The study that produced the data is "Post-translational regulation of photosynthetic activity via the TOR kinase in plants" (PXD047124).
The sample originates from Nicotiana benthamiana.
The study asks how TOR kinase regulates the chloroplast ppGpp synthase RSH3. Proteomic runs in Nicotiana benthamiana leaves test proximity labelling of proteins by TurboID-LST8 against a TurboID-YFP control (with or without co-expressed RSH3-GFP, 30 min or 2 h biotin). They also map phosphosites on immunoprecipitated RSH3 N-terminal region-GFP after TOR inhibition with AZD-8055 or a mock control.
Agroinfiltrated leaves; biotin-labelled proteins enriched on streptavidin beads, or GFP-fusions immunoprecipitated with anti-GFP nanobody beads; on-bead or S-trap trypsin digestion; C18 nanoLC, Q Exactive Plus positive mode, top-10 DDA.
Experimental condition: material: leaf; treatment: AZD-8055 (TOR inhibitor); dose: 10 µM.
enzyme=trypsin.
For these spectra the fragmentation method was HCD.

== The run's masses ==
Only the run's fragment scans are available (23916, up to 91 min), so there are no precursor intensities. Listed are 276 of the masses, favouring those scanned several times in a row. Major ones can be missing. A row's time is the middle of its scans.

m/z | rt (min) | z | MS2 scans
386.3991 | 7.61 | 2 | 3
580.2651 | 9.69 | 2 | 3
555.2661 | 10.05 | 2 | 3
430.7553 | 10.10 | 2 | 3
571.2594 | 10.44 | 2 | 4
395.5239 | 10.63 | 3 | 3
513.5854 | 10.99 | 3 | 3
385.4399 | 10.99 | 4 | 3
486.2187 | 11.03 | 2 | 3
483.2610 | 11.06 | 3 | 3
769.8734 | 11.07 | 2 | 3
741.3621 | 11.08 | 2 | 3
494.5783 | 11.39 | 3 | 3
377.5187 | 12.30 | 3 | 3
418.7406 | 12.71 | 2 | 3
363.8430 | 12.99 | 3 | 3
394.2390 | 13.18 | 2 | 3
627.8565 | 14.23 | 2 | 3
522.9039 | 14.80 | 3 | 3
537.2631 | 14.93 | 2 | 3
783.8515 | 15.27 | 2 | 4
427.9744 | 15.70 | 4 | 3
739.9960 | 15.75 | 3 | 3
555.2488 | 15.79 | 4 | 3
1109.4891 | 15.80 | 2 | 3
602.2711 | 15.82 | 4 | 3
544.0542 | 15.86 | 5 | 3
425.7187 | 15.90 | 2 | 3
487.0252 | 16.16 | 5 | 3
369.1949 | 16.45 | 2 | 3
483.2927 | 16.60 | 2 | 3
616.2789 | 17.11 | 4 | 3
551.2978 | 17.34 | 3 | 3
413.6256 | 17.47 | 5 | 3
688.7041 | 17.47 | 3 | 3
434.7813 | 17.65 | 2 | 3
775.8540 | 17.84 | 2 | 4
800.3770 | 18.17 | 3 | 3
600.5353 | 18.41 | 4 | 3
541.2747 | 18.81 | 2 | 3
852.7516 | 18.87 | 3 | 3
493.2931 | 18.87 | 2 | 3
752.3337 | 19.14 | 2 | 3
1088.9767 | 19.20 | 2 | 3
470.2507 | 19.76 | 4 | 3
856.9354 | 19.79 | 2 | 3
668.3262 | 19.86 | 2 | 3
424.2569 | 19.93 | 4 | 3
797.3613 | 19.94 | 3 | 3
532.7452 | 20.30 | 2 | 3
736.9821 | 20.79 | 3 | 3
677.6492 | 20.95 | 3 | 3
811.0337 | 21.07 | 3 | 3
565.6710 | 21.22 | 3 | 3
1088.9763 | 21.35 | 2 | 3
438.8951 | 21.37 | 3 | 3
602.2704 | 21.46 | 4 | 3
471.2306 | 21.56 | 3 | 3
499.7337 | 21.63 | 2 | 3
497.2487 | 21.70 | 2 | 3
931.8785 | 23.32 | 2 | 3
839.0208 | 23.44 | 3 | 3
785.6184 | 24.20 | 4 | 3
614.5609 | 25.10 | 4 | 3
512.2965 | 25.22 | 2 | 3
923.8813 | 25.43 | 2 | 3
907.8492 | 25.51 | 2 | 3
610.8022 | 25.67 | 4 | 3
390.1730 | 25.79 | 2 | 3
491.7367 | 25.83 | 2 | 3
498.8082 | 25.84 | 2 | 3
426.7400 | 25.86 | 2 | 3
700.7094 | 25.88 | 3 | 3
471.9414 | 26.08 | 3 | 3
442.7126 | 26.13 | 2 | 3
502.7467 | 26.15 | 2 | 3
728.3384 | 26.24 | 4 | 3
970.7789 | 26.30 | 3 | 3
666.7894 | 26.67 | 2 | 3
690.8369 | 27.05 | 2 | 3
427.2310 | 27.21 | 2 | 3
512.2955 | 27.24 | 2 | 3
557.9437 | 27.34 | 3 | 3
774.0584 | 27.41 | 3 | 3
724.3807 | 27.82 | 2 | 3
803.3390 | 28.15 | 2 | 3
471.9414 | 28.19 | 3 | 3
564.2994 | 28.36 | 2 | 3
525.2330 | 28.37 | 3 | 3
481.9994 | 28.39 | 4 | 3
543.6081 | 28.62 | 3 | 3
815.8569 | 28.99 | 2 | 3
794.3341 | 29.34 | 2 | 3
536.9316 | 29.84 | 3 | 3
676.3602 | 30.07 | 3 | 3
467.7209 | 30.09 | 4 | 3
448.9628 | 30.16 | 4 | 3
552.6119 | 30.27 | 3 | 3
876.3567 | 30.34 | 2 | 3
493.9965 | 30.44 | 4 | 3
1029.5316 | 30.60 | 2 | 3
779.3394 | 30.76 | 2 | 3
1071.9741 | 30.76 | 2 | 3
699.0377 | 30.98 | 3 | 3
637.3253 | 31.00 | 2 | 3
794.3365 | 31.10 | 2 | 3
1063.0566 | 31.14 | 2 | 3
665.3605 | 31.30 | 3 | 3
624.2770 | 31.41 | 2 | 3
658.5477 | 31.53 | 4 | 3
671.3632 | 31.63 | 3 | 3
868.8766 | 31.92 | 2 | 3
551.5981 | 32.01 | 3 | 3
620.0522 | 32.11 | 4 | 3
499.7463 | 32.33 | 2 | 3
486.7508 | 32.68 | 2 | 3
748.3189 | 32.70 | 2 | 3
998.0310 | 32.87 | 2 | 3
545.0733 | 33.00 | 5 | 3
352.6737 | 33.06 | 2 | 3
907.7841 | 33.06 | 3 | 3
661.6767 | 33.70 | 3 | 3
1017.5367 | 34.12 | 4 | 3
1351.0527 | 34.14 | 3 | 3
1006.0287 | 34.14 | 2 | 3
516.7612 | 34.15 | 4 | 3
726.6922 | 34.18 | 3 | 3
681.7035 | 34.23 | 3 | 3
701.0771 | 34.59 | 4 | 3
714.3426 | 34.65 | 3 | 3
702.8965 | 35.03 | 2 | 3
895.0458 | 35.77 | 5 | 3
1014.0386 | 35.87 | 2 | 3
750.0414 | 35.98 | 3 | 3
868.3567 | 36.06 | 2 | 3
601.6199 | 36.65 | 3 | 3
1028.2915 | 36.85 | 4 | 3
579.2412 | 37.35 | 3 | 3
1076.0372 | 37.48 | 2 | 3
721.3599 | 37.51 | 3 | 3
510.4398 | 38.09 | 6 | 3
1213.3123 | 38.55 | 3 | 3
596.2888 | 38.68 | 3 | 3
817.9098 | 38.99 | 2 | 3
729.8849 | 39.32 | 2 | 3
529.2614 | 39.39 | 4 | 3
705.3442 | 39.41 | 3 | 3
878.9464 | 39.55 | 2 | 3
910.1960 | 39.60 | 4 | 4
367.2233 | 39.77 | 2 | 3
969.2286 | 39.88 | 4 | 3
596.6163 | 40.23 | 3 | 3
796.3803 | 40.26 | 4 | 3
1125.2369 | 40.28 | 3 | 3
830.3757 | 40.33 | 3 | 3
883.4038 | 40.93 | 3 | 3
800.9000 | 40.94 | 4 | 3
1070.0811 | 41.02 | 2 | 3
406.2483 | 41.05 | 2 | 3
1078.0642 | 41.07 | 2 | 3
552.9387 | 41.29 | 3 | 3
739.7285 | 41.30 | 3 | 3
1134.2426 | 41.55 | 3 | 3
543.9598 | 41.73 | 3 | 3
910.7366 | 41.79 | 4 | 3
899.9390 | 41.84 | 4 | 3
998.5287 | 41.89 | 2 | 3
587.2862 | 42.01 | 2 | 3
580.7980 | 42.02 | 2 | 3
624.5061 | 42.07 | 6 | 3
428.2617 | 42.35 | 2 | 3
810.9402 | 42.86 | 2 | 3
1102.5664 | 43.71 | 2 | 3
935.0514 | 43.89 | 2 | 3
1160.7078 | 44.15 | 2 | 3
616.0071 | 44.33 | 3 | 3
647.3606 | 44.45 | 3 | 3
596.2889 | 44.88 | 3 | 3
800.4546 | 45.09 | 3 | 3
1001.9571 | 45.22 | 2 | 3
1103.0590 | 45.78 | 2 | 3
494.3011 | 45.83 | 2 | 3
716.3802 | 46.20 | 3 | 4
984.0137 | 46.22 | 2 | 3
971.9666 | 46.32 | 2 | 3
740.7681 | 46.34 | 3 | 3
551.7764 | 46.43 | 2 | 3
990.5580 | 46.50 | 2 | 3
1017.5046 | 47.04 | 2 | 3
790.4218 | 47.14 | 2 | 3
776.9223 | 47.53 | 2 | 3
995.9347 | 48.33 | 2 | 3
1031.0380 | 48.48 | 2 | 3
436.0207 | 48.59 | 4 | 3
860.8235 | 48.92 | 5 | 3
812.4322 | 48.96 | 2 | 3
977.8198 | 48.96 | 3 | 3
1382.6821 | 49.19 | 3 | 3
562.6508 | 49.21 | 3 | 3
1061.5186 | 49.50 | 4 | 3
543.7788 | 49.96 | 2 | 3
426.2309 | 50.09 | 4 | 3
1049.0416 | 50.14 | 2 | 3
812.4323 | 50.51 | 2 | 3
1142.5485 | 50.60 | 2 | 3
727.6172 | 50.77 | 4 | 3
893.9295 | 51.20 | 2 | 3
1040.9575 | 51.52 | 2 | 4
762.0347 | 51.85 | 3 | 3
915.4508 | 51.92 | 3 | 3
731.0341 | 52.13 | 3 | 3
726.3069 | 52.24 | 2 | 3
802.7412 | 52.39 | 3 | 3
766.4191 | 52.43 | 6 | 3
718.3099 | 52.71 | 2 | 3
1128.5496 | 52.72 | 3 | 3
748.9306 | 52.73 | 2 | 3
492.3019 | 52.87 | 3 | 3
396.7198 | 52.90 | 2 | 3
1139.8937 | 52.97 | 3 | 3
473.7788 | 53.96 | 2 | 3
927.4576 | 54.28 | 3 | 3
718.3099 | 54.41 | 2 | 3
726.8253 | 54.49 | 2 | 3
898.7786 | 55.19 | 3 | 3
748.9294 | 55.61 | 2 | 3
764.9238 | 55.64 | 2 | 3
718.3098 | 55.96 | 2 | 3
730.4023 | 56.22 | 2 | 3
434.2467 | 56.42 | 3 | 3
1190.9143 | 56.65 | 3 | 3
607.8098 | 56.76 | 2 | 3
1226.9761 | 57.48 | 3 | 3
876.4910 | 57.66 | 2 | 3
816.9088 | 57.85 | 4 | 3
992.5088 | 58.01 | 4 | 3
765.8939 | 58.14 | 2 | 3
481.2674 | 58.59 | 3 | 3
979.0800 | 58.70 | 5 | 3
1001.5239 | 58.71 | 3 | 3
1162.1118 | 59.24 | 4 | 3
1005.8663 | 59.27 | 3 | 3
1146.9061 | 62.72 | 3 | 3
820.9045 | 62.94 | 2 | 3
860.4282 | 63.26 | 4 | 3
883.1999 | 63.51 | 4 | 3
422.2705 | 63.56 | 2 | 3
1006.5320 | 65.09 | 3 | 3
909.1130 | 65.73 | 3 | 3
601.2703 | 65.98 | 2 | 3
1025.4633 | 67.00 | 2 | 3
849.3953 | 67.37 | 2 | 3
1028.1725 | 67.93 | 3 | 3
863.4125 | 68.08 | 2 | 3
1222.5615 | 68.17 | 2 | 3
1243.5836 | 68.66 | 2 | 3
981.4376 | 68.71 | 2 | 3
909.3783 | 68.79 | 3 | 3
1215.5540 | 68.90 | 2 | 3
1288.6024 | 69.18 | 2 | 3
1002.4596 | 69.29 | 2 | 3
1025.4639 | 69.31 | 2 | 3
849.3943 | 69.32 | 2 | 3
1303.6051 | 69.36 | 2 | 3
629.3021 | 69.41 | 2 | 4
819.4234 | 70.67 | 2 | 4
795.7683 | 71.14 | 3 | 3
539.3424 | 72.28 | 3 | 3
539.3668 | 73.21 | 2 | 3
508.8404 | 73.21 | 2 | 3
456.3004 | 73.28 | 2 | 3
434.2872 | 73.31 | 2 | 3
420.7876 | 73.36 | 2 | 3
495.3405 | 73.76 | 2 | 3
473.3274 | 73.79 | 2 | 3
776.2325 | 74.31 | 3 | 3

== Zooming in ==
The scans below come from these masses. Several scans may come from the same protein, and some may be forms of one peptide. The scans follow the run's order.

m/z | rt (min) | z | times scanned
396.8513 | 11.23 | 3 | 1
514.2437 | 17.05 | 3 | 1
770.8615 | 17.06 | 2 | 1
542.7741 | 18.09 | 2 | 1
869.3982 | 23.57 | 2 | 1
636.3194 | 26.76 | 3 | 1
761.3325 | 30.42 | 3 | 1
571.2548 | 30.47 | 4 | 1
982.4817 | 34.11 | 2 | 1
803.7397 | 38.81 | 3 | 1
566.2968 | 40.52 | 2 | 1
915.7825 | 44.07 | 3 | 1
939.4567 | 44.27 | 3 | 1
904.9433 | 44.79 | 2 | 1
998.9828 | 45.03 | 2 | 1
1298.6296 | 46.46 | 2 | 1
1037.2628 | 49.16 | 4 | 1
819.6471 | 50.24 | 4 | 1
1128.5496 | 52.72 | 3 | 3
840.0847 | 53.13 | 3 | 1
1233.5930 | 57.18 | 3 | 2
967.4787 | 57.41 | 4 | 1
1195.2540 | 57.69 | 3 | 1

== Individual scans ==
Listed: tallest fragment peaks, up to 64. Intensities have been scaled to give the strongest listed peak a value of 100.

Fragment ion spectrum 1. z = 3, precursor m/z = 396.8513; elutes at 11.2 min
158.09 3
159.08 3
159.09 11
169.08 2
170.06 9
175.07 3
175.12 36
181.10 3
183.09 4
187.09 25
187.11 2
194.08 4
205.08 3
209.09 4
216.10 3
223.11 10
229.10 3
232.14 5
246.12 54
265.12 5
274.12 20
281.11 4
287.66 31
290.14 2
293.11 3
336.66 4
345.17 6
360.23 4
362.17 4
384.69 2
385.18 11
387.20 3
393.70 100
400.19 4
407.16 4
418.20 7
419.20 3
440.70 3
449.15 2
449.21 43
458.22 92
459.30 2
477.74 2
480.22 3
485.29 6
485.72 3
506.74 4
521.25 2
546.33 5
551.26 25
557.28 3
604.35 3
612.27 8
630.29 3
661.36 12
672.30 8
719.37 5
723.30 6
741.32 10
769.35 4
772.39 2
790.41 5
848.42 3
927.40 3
Possible sequences:
* SWEPDRQDR (confidence 99%)
Source protein: Catalase isozyme 1 (CAT-1, P49319, Nicotiana tabacum)
Fragment matches: 158.09 is y1-NH3; 159.09 is imm. W; 175.12 is y1; 246.12 is a2; 274.12 is b2; 287.66 is y4 2+; 290.14 is y2; 336.66 is y5-NH3 2+; 345.17 is y5 2+; 384.69 is y6-H2O 2+; 385.18 is y6-NH3 2+; 393.70 is y6 2+; 400.19 is y3-H2O; 418.20 is y3; 449.21 is y7-H2O 2+; 458.22 is y7 2+; 551.26 is y8 2+; 557.28 is y4-NH3; 612.27 is int(PDRQD); 672.30 is y5-NH3; 769.35 is y6-NH3

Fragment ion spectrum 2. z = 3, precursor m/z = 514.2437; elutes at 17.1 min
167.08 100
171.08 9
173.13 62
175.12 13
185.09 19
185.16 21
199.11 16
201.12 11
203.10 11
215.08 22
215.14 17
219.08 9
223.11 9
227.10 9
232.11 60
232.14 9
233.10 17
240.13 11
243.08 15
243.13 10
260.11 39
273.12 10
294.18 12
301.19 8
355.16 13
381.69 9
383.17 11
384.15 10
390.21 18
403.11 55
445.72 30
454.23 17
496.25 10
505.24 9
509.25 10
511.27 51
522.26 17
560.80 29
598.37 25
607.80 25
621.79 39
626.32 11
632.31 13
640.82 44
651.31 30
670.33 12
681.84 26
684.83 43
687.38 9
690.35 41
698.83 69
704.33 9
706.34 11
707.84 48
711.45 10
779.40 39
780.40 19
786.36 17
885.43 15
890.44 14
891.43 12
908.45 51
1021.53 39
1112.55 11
Possible sequences:
* EMC(cam)VIEKENNFK (confidence 99%)
Source protein: Catalase isozyme 1 (CAT-1, P49319, Nicotiana tabacum)
Fragment matches: 233.10 is a2; 243.08 is b2-H2O; 294.18 is y2; 381.69 is y6-NH3 2+; 390.21 is y6 2+; 403.11 is b3-H2O; 445.72 is y7-H2O 2+; 505.24 is y4-NH3; 511.27 is y8 2+; 522.26 is y4; 560.80 is y9 2+; 632.31 is y10-NH3 2+; 640.82 is y10 2+; 651.31 is y5; 706.34 is y11 2+; 779.40 is y6; 890.44 is y7-H2O; 908.45 is y7; 1021.53 is y8

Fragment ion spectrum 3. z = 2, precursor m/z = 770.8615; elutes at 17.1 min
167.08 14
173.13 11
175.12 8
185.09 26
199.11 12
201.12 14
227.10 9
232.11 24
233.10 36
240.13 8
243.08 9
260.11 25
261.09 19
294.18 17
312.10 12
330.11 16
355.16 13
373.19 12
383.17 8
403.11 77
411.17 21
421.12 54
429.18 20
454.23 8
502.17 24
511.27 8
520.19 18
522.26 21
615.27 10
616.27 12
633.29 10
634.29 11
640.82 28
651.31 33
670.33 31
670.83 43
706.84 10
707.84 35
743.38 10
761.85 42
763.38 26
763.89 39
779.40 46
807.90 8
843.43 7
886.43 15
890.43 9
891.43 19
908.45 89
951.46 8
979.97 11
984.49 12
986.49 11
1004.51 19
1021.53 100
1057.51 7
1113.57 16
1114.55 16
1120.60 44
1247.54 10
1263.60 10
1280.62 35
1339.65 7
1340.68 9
Same neutral mass as scan 2, at another charge and at about the same time. Recurring here: scan 2's y2, y4, y5, y6, y7, y8, y8 2+ and y10 2+.
Possible sequences:
* EMC(cam)VIEKENNFK (confidence 99%)
Source protein: Catalase isozyme 1 (CAT-1, P49319, Nicotiana tabacum)
Fragment matches: 232.11 is int(C(cam)V-CO); 233.10 is a2; 243.08 is b2-H2O; 260.11 is int(C(cam)V); 261.09 is b2; 294.18 is y2; 373.19 is int(C(cam)VI); 403.11 is b3-H2O; 421.12 is b3; 502.17 is b4-H2O; 511.27 is y8 2+; 520.19 is b4; 522.26 is y4; 640.82 is y10 2+; 651.31 is y5; 761.85 is precursor-H2O 2+; 779.40 is y6; 890.43 is y7-H2O; 891.43 is y7-NH3; 908.45 is y7; 1004.51 is y8-NH3; 1021.53 is y8; 1120.60 is y9; 1247.54 is b10; 1263.60 is y10-NH3; 1280.62 is y10

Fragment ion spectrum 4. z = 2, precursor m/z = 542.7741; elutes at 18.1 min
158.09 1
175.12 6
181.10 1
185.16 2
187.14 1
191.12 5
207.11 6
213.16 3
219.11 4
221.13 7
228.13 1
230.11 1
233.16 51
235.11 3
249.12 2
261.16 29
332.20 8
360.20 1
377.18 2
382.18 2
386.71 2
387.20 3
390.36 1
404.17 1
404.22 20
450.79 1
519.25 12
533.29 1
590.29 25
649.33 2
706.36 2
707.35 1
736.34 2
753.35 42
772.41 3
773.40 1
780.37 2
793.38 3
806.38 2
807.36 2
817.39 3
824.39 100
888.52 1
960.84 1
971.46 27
Possible sequences:
* IFAYADTQR (confidence 99%)
Source protein: Catalase isozyme 1 (CAT-1, P49319, Nicotiana tabacum)
Fragment matches: 158.09 is y1-NH3; 175.12 is y1; 191.12 is int(FA-CO); 207.11 is int(AY-CO); 219.11 is int(FA); 230.11 is int(TQ); 233.16 is a2; 235.11 is int(AY); 261.16 is b2; 332.20 is b3; 377.18 is y6 2+; 382.18 is int(FAY); 404.22 is y3; 519.25 is y4; 590.29 is y5; 753.35 is y6; 806.38 is y7-H2O; 807.36 is y7-NH3; 824.39 is y7; 971.46 is y8

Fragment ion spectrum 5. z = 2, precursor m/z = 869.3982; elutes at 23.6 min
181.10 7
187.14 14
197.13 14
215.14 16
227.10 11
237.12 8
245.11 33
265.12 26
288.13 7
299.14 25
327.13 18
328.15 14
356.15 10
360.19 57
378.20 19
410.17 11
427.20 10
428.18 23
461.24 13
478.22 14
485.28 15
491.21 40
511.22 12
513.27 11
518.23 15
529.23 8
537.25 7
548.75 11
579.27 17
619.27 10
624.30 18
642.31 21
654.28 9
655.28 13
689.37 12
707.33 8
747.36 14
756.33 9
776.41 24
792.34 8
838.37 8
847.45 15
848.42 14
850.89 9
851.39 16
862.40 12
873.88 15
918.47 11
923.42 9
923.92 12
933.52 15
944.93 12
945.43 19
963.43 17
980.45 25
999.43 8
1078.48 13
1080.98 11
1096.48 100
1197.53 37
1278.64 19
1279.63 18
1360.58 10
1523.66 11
Possible sequences:
* LTYYTPEYQTKDTD (confidence 99%)
Source protein: Ribulose bisphosphate carboxylase large chain (rbcL, Q3C1J4, Nicotiana sylvestris)
Fragment matches: 187.14 is a2; 197.13 is b2-H2O; 215.14 is b2; 227.10 is int(PE); 237.12 is int(TY-CO); 265.12 is int(TY); 299.14 is int(YY-CO); 327.13 is int(YY); 328.15 is int(TPE); 360.19 is b3-H2O; 378.20 is b3; 410.17 is int(TYY-H2O); 428.18 is int(TYY); 478.22 is y4; 491.21 is y8-H2O 2+; 518.23 is int(PEYQ); 529.23 is int(TYYT); 548.75 is y9 2+; 579.27 is y5; 619.27 is int(PEYQT); 624.30 is b5-H2O; 642.31 is b5; 707.33 is y6; 747.36 is int(PEYQTK); 999.43 is y8; 1078.48 is y9-H2O; 1096.48 is y9; 1197.53 is y10; 1360.58 is y11; 1523.66 is y12

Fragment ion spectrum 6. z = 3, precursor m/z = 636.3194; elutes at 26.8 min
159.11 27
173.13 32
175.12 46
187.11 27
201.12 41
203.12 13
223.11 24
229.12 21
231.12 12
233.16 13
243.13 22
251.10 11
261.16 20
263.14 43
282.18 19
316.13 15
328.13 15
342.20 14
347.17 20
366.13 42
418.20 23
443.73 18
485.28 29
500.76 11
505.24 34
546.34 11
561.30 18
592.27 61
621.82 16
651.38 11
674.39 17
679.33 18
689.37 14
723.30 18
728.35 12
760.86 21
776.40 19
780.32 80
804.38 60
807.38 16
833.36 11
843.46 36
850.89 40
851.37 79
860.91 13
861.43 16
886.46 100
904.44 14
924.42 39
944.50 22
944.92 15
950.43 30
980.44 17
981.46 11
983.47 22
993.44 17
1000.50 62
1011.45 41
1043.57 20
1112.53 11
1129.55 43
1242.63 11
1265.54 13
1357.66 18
Possible sequences:
* VSISYDLENPDIEKER (confidence 99%)
Source protein: Zinc finger CCHC domain-containing protein 10-like isoform X1 (LOC104218926, A0A1U7VSA3, Nicotiana sylvestris)
Fragment matches: 159.11 is a2; 175.12 is y1; 187.11 is b2; 282.18 is b3-H2O; 366.13 is int(SYD); 443.73 is y7 2+; 500.76 is y8 2+; 561.30 is y4; 621.82 is y10 2+; 674.39 is y5; 679.33 is y11 2+; 760.86 is y12 2+; 804.38 is y13 2+; 860.91 is y14 2+; 886.46 is y7; 904.44 is y15 2+; 983.47 is y8-NH3; 1000.50 is y8; 1112.53 is y9-NH3; 1129.55 is y9; 1242.63 is y10; 1357.66 is y11

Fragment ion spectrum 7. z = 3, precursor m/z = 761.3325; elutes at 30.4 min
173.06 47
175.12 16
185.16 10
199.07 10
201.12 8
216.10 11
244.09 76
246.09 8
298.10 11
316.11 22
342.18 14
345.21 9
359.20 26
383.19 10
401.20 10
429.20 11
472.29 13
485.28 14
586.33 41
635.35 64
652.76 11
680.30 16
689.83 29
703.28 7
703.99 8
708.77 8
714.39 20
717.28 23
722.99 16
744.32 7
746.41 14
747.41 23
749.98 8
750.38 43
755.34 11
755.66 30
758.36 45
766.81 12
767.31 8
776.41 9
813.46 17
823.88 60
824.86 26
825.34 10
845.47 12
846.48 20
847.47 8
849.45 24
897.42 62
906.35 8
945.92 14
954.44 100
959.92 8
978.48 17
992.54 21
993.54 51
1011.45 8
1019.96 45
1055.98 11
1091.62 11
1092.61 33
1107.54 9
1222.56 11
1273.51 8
Possible sequences:
* DGAMNFMHRDEEVDYLPSR (confidence 90%)
Source protein: Catalase isozyme 1 (CAT-1, P49319, Nicotiana tabacum)
Fragment matches: 173.06 is b2; 175.12 is y1; 216.10 is a3; 244.09 is b3; 246.09 is int(MN); 342.18 is y3-NH3; 359.20 is y3; 472.29 is y4; 635.35 is y5; 652.76 is b11 2+; 680.30 is y16 3+; 689.83 is y11 2+; 703.99 is y17 3+; 708.77 is b12-NH3 2+; 717.28 is b12 2+; 722.99 is y18 3+; 750.38 is y6; 755.34 is precursor-H2O 3+; 755.66 is precursor-NH3 3+; 758.36 is y12 2+; 766.81 is b13 2+; 823.88 is y13 2+; 849.45 is y7; 897.42 is y14 2+; 945.92 is y15-NH3 2+; 954.44 is y15 2+; 978.48 is y8; 1011.45 is y16-NH3 2+; 1019.96 is y16 2+; 1107.54 is y9; 1222.56 is y10

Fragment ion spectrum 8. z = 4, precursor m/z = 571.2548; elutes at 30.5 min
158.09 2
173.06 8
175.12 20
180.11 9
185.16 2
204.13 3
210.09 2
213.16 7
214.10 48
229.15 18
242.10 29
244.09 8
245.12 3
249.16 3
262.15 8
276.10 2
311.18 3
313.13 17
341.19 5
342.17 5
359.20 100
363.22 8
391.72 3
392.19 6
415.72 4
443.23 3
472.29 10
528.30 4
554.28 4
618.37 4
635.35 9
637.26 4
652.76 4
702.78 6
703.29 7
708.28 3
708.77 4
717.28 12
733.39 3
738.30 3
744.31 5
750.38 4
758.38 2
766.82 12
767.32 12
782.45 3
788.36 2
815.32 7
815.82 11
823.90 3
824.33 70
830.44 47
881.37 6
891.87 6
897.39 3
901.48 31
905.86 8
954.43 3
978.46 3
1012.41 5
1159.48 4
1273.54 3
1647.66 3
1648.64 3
Same neutral mass as scan 7, in a different charge state and at about the same time. Shared peaks include scan 7's b12 2+, b13 2+, y1, y3, y4, y5, y6 and y15 2+.
Possible sequences:
* DGAMNFMHRDEEVDYLPSR (confidence 99%)
Source protein: Catalase isozyme 1 (CAT-1, P49319, Nicotiana tabacum)
Fragment matches: 158.09 is y1-NH3; 173.06 is b2; 175.12 is y1; 180.11 is y3 2+; 244.09 is b3; 245.12 is y2-NH3; 262.15 is y2; 341.19 is y3-H2O; 342.17 is y3-NH3; 359.20 is y3; 472.29 is y4; 635.35 is y5; 652.76 is b11 2+; 708.28 is b12-H2O 2+; 708.77 is b12-NH3 2+; 717.28 is b12 2+; 750.38 is y6; 766.82 is b13 2+; 767.32 is b13 2+ isotope; 815.32 is b14-H2O 2+; 815.82 is b14-NH3 2+; 824.33 is b14 2+; 905.86 is b15 2+; 954.43 is y15 2+; 1647.66 is b14

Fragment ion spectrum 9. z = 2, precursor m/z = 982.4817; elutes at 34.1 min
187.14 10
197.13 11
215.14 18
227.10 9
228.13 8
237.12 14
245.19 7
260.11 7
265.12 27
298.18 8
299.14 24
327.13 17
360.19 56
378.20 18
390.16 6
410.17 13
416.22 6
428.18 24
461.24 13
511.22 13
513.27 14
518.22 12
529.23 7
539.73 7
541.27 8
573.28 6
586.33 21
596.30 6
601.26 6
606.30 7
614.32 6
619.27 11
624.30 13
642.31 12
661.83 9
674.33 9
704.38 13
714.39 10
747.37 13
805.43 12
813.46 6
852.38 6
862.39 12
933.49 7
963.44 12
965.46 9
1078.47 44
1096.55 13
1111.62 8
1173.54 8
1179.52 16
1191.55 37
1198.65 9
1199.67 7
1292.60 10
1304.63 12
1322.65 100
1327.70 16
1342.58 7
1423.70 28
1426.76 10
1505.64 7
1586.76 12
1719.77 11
Against scan 5, the neutral mass is about 226.17 Da heavier. Shared peaks include that scan's b2, b3 and b5. Shifted by that mass, divided by the ion's charge: scan 5's y4 to 704.38 (y6 here), y5 to 805.43 (y7 here), y6 to 933.49 (y8 here), y9 to 1322.65 (y11 here), y9 2+ to 661.83 (y11 2+ here).
Possible sequences:
* LTYYTPEYQTKDTDIL (confidence 99%)
Source protein: Ribulose bisphosphate carboxylase large chain (rbcL, Q3C1J4, Nicotiana sylvestris)
Fragment matches: 187.14 is a2; 197.13 is b2-H2O; 215.14 is b2; 227.10 is int(PE); 237.12 is int(TY-CO); 245.19 is y2; 265.12 is int(TY); 299.14 is int(YY-CO); 327.13 is int(YY); 360.19 is b3-H2O; 378.20 is b3; 390.16 is int(PEY); 410.17 is int(TYY-H2O); 428.18 is int(TYY); 513.27 is a4; 518.22 is int(PEYQ); 529.23 is int(TYYT); 541.27 is b4; 614.32 is a5; 619.27 is int(PEYQT); 624.30 is b5-H2O; 642.31 is b5; 661.83 is y11 2+; 704.38 is y6; 747.37 is int(PEYQTK); 805.43 is y7; 933.49 is y8; 1096.55 is y9; 1304.63 is y11-H2O; 1322.65 is y11; 1423.70 is y12; 1586.76 is y13; 1719.77 is b14

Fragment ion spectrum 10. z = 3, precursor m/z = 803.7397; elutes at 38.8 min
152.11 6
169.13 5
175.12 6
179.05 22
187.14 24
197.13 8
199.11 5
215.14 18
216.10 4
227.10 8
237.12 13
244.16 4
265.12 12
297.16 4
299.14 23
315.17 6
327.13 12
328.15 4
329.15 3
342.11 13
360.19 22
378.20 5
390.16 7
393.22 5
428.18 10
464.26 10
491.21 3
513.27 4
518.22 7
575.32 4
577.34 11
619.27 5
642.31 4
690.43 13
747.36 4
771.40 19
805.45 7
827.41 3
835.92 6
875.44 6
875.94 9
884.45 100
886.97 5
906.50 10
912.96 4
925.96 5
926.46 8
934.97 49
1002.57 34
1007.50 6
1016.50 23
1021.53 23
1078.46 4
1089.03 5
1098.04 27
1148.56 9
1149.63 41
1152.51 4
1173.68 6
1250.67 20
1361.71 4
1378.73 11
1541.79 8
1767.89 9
Against scan 9, the neutral mass is about 445.25 Da heavier. Recurring here: that scan's b2, b3 and b5. Moved by the same mass: scan 9's y2 to 690.43 (y6 here), y6 to 1149.63 (y10 here), y7 to 1250.67 (y11 here), y8 to 1378.73 (y12 here), y9 to 1541.79 (y13 here).
Possible sequences:
* LTYYTPEYQTKDTDILAAFR (confidence 99%)
Source protein: Ribulose bisphosphate carboxylase large chain (rbcL, Q3C1J4, Nicotiana sylvestris)
Fragment matches: 175.12 is y1; 187.14 is a2; 197.13 is b2-H2O; 199.11 is int(TP); 215.14 is b2; 227.10 is int(PE); 237.12 is int(TY-CO); 265.12 is int(TY); 299.14 is int(YY-CO); 327.13 is int(YY); 328.15 is int(TPE); 360.19 is b3-H2O; 378.20 is b3; 390.16 is int(PEY); 393.22 is y3; 428.18 is int(TYY); 464.26 is y4; 491.21 is int(YTPE); 518.22 is int(PEYQ); 577.34 is y5; 619.27 is int(PEYQT); 642.31 is b5; 690.43 is y6; 747.36 is int(PEYQTK); 771.40 is y13 2+; 805.45 is y7; 827.41 is y14-NH3 2+; 835.92 is y14 2+; 875.44 is y15-H2O 2+; 875.94 is y15-NH3 2+; 884.45 is y15 2+; 906.50 is y8; 925.96 is y16-H2O 2+; 926.46 is y16-NH3 2+; 934.97 is y16 2+; 1007.50 is y17-H2O 2+; 1016.50 is y17 2+; 1021.53 is y9; 1089.03 is y18-H2O 2+; 1098.04 is y18 2+; 1148.56 is y19 2+; 1149.63 is y10; 1250.67 is y11; 1361.71 is y12-NH3; 1378.73 is y12; 1541.79 is y13; 1767.89 is y15

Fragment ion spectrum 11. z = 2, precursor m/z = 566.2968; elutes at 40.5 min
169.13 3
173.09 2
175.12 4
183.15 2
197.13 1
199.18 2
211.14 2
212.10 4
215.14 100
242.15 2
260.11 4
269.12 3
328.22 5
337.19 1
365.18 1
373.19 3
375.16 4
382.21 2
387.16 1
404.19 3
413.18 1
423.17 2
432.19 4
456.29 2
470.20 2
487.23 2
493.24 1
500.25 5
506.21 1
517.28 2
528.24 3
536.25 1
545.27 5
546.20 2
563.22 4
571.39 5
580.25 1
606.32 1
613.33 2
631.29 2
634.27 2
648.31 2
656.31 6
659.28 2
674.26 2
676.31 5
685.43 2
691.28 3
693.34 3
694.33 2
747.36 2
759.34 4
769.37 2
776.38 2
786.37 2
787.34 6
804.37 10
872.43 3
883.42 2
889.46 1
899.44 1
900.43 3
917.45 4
Possible sequences:
* IGPNYMQLPV (confidence 99%)
Source protein: Catalase isozyme 1 (CAT-1, P49319, Nicotiana tabacum)
Fragment matches: 183.15 is int(LP-CO); 197.13 is y2-H2O; 211.14 is int(LP); 212.10 is int(PN); 215.14 is y2; 242.15 is int(QL); 260.11 is int(MQ); 269.12 is int(GPN); 328.22 is y3; 365.18 is b4-NH3; 373.19 is int(MQL); 375.16 is int(PNY); 382.21 is b4; 423.17 is int(YMQ); 432.19 is int(GPNY); 506.21 is int(PNYM); 517.28 is a5; 528.24 is b5-NH3; 536.25 is int(YMQL); 545.27 is b5; 634.27 is int(PNYMQ); 648.31 is a6; 659.28 is b6-NH3; 676.31 is b6; 776.38 is a7; 786.37 is b7-H2O; 787.34 is b7-NH3; 804.37 is b7; 889.46 is a8; 899.44 is b8-H2O; 900.43 is b8-NH3; 917.45 is b8

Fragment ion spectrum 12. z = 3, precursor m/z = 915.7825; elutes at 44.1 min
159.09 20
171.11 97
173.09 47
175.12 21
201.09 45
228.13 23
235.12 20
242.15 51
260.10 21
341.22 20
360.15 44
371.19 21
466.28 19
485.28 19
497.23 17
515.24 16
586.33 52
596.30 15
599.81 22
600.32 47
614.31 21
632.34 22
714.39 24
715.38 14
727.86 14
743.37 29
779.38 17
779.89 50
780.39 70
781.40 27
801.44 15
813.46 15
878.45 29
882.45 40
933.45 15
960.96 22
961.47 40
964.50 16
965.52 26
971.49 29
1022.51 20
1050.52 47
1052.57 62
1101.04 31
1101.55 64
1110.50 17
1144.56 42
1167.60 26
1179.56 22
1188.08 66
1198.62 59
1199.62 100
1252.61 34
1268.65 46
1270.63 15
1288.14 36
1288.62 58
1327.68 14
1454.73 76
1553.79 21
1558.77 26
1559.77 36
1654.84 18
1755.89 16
Possible sequences:
* VAAESSTGTWTTVWTDGLTSLDRYK (confidence 99%)
Source protein: Ribulose bisphosphate carboxylase large chain (rbcL, Q3C1J4, Nicotiana sylvestris)
Fragment matches: 159.09 is imm. W; 171.11 is b2; 173.09 is int(AE-CO); 201.09 is int(AE); 242.15 is b3; 371.19 is b4; 466.28 is y3; 727.86 is y12 2+; 878.45 is y15 2+; 971.49 is y16 2+; 1050.52 is y18 2+; 1052.57 is y9; 1101.04 is y19 2+; 1101.55 is y19 2+ isotope; 1144.56 is y20 2+; 1167.60 is y10; 1179.56 is y21-NH3 2+; 1188.08 is y21 2+; 1252.61 is y22 2+; 1268.65 is y11; 1454.73 is y12; 1553.79 is y13; 1654.84 is y14; 1755.89 is y15

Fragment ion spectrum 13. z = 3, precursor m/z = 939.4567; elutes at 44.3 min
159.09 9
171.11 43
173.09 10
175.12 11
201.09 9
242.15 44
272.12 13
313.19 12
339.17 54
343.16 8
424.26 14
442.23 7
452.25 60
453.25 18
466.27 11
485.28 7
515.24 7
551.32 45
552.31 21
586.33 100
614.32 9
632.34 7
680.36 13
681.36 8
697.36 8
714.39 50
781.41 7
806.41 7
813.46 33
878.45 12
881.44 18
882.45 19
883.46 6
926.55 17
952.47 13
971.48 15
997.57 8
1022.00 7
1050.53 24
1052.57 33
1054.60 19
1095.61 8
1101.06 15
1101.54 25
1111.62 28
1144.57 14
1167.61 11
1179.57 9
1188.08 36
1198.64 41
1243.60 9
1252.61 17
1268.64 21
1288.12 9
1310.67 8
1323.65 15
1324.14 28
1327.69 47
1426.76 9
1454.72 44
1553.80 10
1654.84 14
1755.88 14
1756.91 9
Relative to scan 12, this peptide measures about 71.02 Da heavier. The peaks in common include scan 12's y15, y15 2+, y16 2+, y18 2+, y19 2+, y20 2+, y21 2+ and y22 2+.
Possible sequences:
* AVAAESSTGTWTTVWTDGLTSLDRYK (confidence 90%)
Source protein: Ribulose bisphosphate carboxylase large chain (rbcL, Q3C1J4, Nicotiana sylvestris)
Fragment matches: 159.09 is imm. W; 171.11 is b2; 242.15 is b3; 272.12 is int(AAE); 313.19 is b4; 442.23 is b5; 466.27 is y3; 781.41 is y6; 878.45 is y15 2+; 971.48 is y16 2+; 1022.00 is y17 2+; 1050.53 is y18 2+; 1052.57 is y9; 1101.06 is y19 2+; 1144.57 is y20 2+; 1167.61 is y10; 1179.57 is y21-NH3 2+; 1188.08 is y21 2+; 1243.60 is y22-H2O 2+; 1252.61 is y22 2+; 1268.64 is y11; 1288.12 is y23 2+; 1323.65 is y24 2+; 1324.14 is y24 2+ isotope; 1454.72 is y12; 1553.80 is y13; 1654.84 is y14; 1755.88 is y15

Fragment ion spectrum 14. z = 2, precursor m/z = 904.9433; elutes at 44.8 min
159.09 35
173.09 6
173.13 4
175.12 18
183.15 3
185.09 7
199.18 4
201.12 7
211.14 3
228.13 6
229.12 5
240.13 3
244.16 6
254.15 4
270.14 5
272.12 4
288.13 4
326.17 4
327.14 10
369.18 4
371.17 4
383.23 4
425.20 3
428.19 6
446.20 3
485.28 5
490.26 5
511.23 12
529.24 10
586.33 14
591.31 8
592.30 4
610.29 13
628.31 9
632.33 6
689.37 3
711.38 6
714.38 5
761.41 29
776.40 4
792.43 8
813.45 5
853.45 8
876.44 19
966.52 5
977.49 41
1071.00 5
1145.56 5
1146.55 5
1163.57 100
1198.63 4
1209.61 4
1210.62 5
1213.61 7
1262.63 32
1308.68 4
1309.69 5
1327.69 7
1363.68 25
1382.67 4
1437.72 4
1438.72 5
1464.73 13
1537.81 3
Possible sequences:
* GTWTTVWTDGLTSLDR (confidence 99%)
Source protein: Ribulose bisphosphate carboxylase large chain (rbcL, Q3C1J4, Nicotiana sylvestris)
Fragment matches: 159.09 is imm. W; 173.13 is int(TV-CO); 175.12 is y1; 201.12 is int(TV); 229.12 is int(LD); 288.13 is int(TW); 327.14 is b3-H2O; 428.19 is b4-H2O; 446.20 is b4; 490.26 is y4; 529.24 is b5-H2O; 591.31 is y5; 628.31 is b6-H2O; 761.41 is y7; 876.44 is y8; 977.49 is y9; 1145.56 is y10-H2O; 1146.55 is y10-H2O isotope; 1163.57 is y10; 1262.63 is y11; 1363.68 is y12; 1464.73 is y13

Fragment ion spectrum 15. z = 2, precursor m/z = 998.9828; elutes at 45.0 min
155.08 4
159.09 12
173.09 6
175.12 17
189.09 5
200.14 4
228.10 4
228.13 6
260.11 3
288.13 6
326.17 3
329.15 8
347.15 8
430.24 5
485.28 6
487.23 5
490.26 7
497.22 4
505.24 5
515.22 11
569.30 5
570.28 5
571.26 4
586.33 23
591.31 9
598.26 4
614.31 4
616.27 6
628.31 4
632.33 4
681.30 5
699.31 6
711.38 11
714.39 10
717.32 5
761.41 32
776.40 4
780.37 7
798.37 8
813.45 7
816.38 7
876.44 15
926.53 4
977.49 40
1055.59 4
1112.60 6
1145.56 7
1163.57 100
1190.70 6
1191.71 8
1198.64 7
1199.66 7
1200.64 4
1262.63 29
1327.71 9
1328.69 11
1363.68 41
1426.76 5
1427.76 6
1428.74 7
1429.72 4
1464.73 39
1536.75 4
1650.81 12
Compared with scan 14, this peptide measures about 188.08 Da heavier. Shared peaks include scan 14's y5, y7, y8, y9, y10, y11, y12 and y13.
Possible sequences:
* STGTWTTVWTDGLTSLDR (confidence 99%)
Source protein: Ribulose bisphosphate carboxylase large chain (rbcL, Q3C1J4, Nicotiana sylvestris)
Fragment matches: 159.09 is imm. W; 175.12 is y1; 189.09 is b2; 228.10 is b3-H2O; 288.13 is int(TW); 329.15 is b4-H2O; 347.15 is b4; 490.26 is y4; 515.22 is b5-H2O; 591.31 is y5; 616.27 is b6-H2O; 717.32 is b7-H2O; 761.41 is y7; 816.38 is b8-H2O; 876.44 is y8; 977.49 is y9; 1145.56 is y10-H2O; 1163.57 is y10; 1262.63 is y11; 1363.68 is y12; 1464.73 is y13; 1650.81 is y14

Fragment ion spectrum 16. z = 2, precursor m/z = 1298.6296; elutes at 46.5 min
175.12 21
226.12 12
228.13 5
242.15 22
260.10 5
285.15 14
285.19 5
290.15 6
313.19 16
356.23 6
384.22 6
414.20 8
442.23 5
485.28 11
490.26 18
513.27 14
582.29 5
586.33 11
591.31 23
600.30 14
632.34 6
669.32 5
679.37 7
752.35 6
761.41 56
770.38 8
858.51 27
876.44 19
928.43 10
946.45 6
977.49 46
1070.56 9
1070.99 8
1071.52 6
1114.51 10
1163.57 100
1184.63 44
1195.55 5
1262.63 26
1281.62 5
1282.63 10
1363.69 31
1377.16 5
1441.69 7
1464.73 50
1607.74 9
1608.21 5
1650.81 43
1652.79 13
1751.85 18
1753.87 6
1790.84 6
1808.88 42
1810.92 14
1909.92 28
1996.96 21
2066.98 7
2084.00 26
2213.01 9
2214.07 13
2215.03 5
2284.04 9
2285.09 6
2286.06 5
Compared with scan 15, this peptide measures about 599.29 Da heavier. Recurring here: that scan's y7, y8, y9, y10, y11, y12, y13 and y14. Shifted by that mass: that scan's b4 to 946.45 (b11 here).
Possible sequences:
* AAVAAESSTGTWTTVWTDGLTSLDR (confidence 99%)
Source protein: Ribulose bisphosphate carboxylase large chain (rbcL, Q3C1J4, Nicotiana sylvestris)
Fragment matches: 175.12 is y1; 242.15 is b3; 290.15 is y2; 313.19 is b4; 356.23 is a5; 384.22 is b5; 490.26 is y4; 513.27 is b6; 582.29 is b7-H2O; 591.31 is y5; 600.30 is b7; 669.32 is b8-H2O; 761.41 is y7; 876.44 is y8; 928.43 is b11-H2O; 946.45 is b11; 977.49 is y9; 1114.51 is b12-H2O; 1163.57 is y10; 1262.63 is y11; 1363.69 is y12; 1464.73 is y13; 1650.81 is y14; 1751.85 is y15; 1808.88 is y16; 1909.92 is y17; 1996.96 is y18; 2066.98 is y19-NH3; 2084.00 is y19

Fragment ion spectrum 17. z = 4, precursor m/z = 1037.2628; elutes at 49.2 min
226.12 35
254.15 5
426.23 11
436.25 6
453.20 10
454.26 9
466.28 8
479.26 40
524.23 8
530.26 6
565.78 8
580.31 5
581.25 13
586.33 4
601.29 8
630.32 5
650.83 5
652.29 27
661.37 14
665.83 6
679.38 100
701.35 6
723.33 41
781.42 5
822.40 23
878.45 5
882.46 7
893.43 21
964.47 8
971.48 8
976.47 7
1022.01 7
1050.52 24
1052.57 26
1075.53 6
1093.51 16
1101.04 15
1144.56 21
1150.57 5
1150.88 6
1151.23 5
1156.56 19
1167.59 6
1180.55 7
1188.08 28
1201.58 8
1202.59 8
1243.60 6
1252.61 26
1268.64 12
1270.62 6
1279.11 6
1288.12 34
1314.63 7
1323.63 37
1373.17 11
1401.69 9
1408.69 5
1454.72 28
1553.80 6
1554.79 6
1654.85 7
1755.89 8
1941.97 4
Compared with scan 13, the neutral mass is about 1329.67 Da heavier. Shared peaks include that scan's y17 2+, y18 2+, y19 2+, y20 2+, y21 2+, y22 2+, y23 2+ and y24 2+.
Possible sequences:
* VTPQPGVPPEEAGAAVAAESSTGTWTTVWTDGLTSLDRYK (confidence 99%)
Source protein: Ribulose bisphosphate carboxylase large chain (rbcL, Q3C1J4, Nicotiana sylvestris)
Fragment matches: 226.12 is int(PQ); 254.15 is int(PGV); 426.23 is b4; 453.20 is int(PPEE); 466.28 is y3; 479.26 is int(PQPGV); 524.23 is int(PPEEA); 580.31 is b6; 661.37 is b7-H2O; 679.38 is b7; 781.42 is y6; 878.45 is y15 2+; 882.46 is y7; 971.48 is y16 2+; 1022.01 is y17 2+; 1050.52 is y18 2+; 1052.57 is y9; 1101.04 is y19 2+; 1144.56 is y20 2+; 1150.57 is y10-NH3; 1156.56 is y33 3+; 1167.59 is y10; 1188.08 is y21 2+; 1243.60 is y22-H2O 2+; 1252.61 is y22 2+; 1268.64 is y11; 1279.11 is y23-H2O 2+; 1288.12 is y23 2+; 1314.63 is y24-H2O 2+; 1323.63 is y24 2+; 1373.17 is y25 2+; 1401.69 is b15; 1408.69 is y26 2+; 1454.72 is y12; 1553.80 is y13; 1554.79 is b17-NH3; 1654.85 is y14; 1755.89 is y15; 1941.97 is y16

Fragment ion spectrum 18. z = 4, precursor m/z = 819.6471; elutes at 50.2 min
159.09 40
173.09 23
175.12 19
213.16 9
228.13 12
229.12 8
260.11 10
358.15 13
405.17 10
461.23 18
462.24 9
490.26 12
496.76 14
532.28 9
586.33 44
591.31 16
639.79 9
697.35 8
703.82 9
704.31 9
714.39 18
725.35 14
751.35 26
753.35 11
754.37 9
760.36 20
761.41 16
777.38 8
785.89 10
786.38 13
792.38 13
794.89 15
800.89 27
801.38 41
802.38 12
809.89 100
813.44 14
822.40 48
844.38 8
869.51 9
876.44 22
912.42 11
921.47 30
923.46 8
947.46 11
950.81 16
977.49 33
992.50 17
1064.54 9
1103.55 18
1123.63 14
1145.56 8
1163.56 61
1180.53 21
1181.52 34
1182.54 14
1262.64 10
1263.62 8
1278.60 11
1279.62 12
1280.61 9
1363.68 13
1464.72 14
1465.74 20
Compared with scan 16, this peptide measures about 679.31 Da heavier. Shared peaks include scan 16's y5, y7, y8, y9, y10, y11, y12 and y13. Moved by the same mass: that scan's b3 to 921.47 (b10 here), b4 to 992.50 (b11 here), b7 to 1279.62 (b14 here).
Possible sequences:
* VPPEEAGAAVAAESSTGTWTTVWTDGLTSLDR (confidence 90%)
Source protein: Ribulose bisphosphate carboxylase large chain (rbcL, Q3C1J4, Nicotiana sylvestris)
Fragment matches: 159.09 is imm. W; 175.12 is y1; 490.26 is y4; 591.31 is y5; 751.35 is b8; 761.41 is y7; 822.40 is b9; 876.44 is y8; 921.47 is b10; 977.49 is y9; 992.50 is b11; 1145.56 is y10-H2O; 1163.56 is y10; 1262.64 is y11; 1279.62 is b14; 1363.68 is y12; 1464.72 is y13; 1465.74 is y13 isotope

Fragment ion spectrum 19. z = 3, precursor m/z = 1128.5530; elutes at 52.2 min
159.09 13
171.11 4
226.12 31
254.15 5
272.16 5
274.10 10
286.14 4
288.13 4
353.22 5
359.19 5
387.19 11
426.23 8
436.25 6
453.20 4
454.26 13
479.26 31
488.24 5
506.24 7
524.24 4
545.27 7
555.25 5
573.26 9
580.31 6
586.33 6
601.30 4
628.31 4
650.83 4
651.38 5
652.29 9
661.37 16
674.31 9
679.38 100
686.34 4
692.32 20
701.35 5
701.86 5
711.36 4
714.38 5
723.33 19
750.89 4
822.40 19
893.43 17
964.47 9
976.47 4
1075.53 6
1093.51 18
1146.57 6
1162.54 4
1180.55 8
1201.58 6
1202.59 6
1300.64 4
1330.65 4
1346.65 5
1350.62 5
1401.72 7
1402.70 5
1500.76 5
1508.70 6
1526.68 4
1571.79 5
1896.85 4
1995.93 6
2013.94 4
Compared with scan 17, the neutral mass is about 762.38 Da lighter. Recurring here: scan 17's b4, b6, b7 and b15. Moved by the same mass: scan 17's y12 to 692.32 (y6 here).
Possible sequences:
* VTPQPGVPPEEAGAAVAAESSTGTWTTVWTDGLT (confidence 90%)
Source protein: Ribulose bisphosphate carboxylase large chain (rbcL, Q3C1J4, Nicotiana sylvestris)
Fragment matches: 159.09 is imm. W; 254.15 is int(PGV); 272.16 is y3-H2O; 274.10 is int(TDG); 286.14 is int(DGL); 387.19 is y4-H2O; 426.23 is b4; 453.20 is int(PPEE); 479.26 is int(PQPGV); 488.24 is y5-H2O; 506.24 is y5; 580.31 is b6; 651.38 is a7; 661.37 is b7-H2O; 674.31 is y6-H2O; 679.38 is b7; 692.32 is y6; 1202.59 is b12; 1330.65 is b14; 1401.72 is b15; 1500.76 is b16; 1571.79 is b17

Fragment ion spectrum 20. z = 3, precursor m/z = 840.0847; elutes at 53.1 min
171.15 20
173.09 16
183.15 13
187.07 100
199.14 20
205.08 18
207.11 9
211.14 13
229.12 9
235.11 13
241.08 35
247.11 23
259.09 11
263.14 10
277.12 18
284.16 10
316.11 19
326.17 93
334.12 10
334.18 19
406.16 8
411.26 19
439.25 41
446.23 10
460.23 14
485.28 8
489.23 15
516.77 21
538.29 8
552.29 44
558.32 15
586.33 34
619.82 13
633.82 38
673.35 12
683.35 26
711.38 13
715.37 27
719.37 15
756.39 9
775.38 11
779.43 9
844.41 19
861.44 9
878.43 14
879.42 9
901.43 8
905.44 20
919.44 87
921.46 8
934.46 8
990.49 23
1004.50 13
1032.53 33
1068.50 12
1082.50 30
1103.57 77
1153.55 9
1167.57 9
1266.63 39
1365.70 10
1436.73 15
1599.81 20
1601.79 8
Possible sequences:
* VVGEKDQYIAYVAYPLDLFEEG (confidence 99%)
Source protein: Ribulose bisphosphate carboxylase large chain (rbcL, Q3C1J4, Nicotiana sylvestris)
Fragment matches: 171.15 is a2; 183.15 is int(PL-CO); 187.07 is y2-H2O; 199.14 is b2; 205.08 is y2; 207.11 is int(AY-CO); 211.14 is int(PL); 229.12 is int(LD); 235.11 is int(AY); 241.08 is int(EE-H2O); 259.09 is int(EE); 263.14 is int(YV); 277.12 is int(FE); 316.11 is y3-H2O; 326.17 is int(PLD); 334.12 is y3; 334.18 is int(AYV); 406.16 is int(FEE); 439.25 is int(PLDL); 460.23 is b8 2+; 489.23 is int(YPLD); 516.77 is b9 2+; 552.29 is b10 2+; 586.33 is int(PLDLF); 633.82 is b11 2+; 683.35 is b12 2+; 715.37 is int(PLDLFE); 756.39 is b7; 901.43 is b8-H2O; 919.44 is b8; 1032.53 is b9; 1082.50 is y9; 1103.57 is b10; 1153.55 is y10; 1266.63 is b11; 1365.70 is b12; 1436.73 is b13; 1599.81 is b14

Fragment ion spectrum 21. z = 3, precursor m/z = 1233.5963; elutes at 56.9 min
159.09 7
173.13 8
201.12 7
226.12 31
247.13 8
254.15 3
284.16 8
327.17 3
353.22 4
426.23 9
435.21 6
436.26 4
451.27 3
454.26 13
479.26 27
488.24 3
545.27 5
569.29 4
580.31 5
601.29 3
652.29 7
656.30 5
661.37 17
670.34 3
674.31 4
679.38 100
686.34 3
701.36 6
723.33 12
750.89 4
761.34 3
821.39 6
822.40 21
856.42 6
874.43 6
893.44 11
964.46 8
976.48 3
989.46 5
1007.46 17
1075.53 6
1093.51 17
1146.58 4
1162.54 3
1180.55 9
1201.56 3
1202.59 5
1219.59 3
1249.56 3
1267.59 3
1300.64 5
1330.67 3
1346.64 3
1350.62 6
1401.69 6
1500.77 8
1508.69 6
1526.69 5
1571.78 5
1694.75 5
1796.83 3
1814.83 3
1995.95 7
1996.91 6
Against scan 19, this peptide measures about 315.13 Da heavier. The peaks in common include scan 19's b4, b6, b7, b12, b14, b15, b16 and b17. Shifted by that mass: scan 19's y5 to 821.39 (y8 here), y6 to 1007.46 (y9 here).
Possible sequences:
* VTPQPGVPPEEAGAAVAAESSTGTWTTVWTDGLTSLD (confidence 90%)
Source protein: Ribulose bisphosphate carboxylase large chain (rbcL, Q3C1J4, Nicotiana sylvestris)
Fragment matches: 159.09 is imm. W; 173.13 is a2; 201.12 is b2; 226.12 is int(PQ); 247.13 is y2; 254.15 is int(PGV); 327.17 is int(TPQ); 426.23 is b4; 435.21 is y4; 479.26 is int(PQPGV); 580.31 is b6; 661.37 is b7-H2O; 679.38 is b7; 821.39 is y8; 989.46 is y9-H2O; 1007.46 is y9; 1202.59 is b12; 1330.67 is b14; 1401.69 is b15; 1500.77 is b16; 1571.78 is b17

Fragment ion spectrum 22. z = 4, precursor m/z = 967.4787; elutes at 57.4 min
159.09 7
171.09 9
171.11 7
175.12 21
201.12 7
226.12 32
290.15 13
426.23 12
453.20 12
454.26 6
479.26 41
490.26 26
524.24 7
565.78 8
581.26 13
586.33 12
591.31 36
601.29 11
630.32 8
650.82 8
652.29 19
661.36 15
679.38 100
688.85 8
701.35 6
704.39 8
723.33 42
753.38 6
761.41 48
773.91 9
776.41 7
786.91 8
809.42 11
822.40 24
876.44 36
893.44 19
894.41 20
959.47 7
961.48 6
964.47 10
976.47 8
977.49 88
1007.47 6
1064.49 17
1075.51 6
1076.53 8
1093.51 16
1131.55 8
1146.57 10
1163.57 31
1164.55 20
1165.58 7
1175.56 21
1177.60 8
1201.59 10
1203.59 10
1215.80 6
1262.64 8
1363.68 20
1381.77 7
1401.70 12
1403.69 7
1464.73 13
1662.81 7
Possible sequences:
* VTPQPGVPPEEAGAAVAAESSTGIWTTVWTDGLTSLDR (confidence 90%)
Source protein: a variant or close relative of Ribulose bisphosphate carboxylase large chain (rbcL, Q3C1J4, Nicotiana sylvestris)
Fragment matches: 159.09 is imm. W; 171.11 is int(AV); 175.12 is y1; 201.12 is b2; 226.12 is int(PQ); 290.15 is y2; 426.23 is b4; 453.20 is int(PPEE); 479.26 is int(PQPGV); 490.26 is y4; 524.24 is int(PPEEA); 581.26 is int(PPEEAG); 591.31 is y5; 661.36 is b7-H2O; 679.38 is b7; 704.39 is y6; 761.41 is y7; 876.44 is y8; 959.47 is y9-H2O; 961.48 is y17 2+; 977.49 is y9; 1163.57 is y10; 1175.56 is y22-NH3 2+; 1262.64 is y11; 1363.68 is y12; 1401.70 is b15; 1464.73 is y13

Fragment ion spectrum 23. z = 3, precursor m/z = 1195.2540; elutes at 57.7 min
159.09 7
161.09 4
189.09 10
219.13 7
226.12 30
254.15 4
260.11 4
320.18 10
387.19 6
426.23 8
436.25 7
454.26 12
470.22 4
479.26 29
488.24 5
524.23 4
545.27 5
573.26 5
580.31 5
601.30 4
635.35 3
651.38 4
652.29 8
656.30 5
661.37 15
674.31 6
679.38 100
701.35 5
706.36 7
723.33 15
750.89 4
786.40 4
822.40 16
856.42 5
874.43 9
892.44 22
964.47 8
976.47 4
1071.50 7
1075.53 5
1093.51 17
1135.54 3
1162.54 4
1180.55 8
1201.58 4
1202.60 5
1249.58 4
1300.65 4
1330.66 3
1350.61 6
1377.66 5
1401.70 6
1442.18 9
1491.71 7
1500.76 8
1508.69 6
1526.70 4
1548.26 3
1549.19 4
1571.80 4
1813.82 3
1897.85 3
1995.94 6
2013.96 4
Relative to scan 21, the neutral mass is about 115.03 Da lighter. Shared peaks include scan 21's b4, b6, b7, b12, b14, b15, b16 and b17. Shifted by that mass: scan 21's y4 to 320.18 (y3 here), y8 to 706.36 (y7 here), y9 to 892.44 (y8 here).
Possible sequences:
* VTPQPGVPPEEAGAAVAAESSTGTWTTVWTDGLTSL (confidence 90%)
Source protein: Ribulose bisphosphate carboxylase large chain (rbcL, Q3C1J4, Nicotiana sylvestris)
Fragment matches: 159.09 is imm. W; 219.13 is y2; 254.15 is int(PGV); 320.18 is y3; 387.19 is int(TDGL); 426.23 is b4; 479.26 is int(PQPGV); 524.23 is int(PPEEA); 580.31 is b6; 651.38 is a7; 661.37 is b7-H2O; 679.38 is b7; 706.36 is y7; 874.43 is y8-H2O; 892.44 is y8; 1202.60 is b12; 1330.66 is b14; 1401.70 is b15; 1500.76 is b16; 1571.80 is b17

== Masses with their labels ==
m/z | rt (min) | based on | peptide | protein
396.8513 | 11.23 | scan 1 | SWEPDRQDR | CAT-1
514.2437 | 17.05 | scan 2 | EMC(cam)VIEKENNFK | CAT-1
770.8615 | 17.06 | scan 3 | EMC(cam)VIEKENNFK | CAT-1
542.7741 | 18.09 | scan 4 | IFAYADTQR | CAT-1
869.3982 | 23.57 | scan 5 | LTYYTPEYQTKDTD | rbcL
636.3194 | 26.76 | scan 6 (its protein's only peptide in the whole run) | VSISYDLENPDIEKER | Zinc finger CCHC domain-containing protein 10-like isoform X1 (A0A1U7VSA3) (rests on one peptide)
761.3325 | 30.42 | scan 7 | DGAMNFMHRDEEVDYLPSR | CAT-1
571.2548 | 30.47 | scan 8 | DGAMNFMHRDEEVDYLPSR | CAT-1
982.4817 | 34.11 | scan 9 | LTYYTPEYQTKDTDIL | rbcL
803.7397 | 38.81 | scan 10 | LTYYTPEYQTKDTDILAAFR | rbcL
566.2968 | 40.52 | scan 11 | IGPNYMQLPV | CAT-1
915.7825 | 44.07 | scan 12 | VAAESSTGTWTTVWTDGLTSLDRYK | rbcL
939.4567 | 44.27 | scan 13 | AVAAESSTGTWTTVWTDGLTSLDRYK | rbcL
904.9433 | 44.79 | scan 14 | GTWTTVWTDGLTSLDR | rbcL
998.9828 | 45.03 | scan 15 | STGTWTTVWTDGLTSLDR | rbcL
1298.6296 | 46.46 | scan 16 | AAVAAESSTGTWTTVWTDGLTSLDR | rbcL
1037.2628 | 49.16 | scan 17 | VTPQPGVPPEEAGAAVAAESSTGTWTTVWTDGLTSLDRYK | rbcL
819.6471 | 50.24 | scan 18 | VPPEEAGAAVAAESSTGTWTTVWTDGLTSLDR | rbcL
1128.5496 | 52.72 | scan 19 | VTPQPGVPPEEAGAAVAAESSTGTWTTVWTDGLT | rbcL
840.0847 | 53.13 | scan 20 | VVGEKDQYIAYVAYPLDLFEEG | rbcL
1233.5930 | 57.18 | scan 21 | VTPQPGVPPEEAGAAVAAESSTGTWTTVWTDGLTSLD | rbcL
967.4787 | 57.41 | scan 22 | VTPQPGVPPEEAGAAVAAESSTGIWTTVWTDGLTSLDR | a variant or close relative of rbcL
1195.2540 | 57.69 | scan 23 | VTPQPGVPPEEAGAAVAAESSTGTWTTVWTDGLTSL | rbcL

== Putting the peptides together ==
- Scans 1, 2, 3, 4, 7, 8 and 11: 5 peptides of Catalase isozyme 1 (CAT-1, P49319, Nicotiana tabacum). These scans cover residues 345-353, 356-365, 378-396, 418-429 and 437-445 of its 492 residues.
- Scans 5, 9, 10, 12, 13, 14, 15, 16, 17, 18, 19, 20, 21, 22 and 23: 15 peptides of Ribulose bisphosphate carboxylase large chain (rbcL, Q3C1J4, Nicotiana sylvestris) or of its close relatives.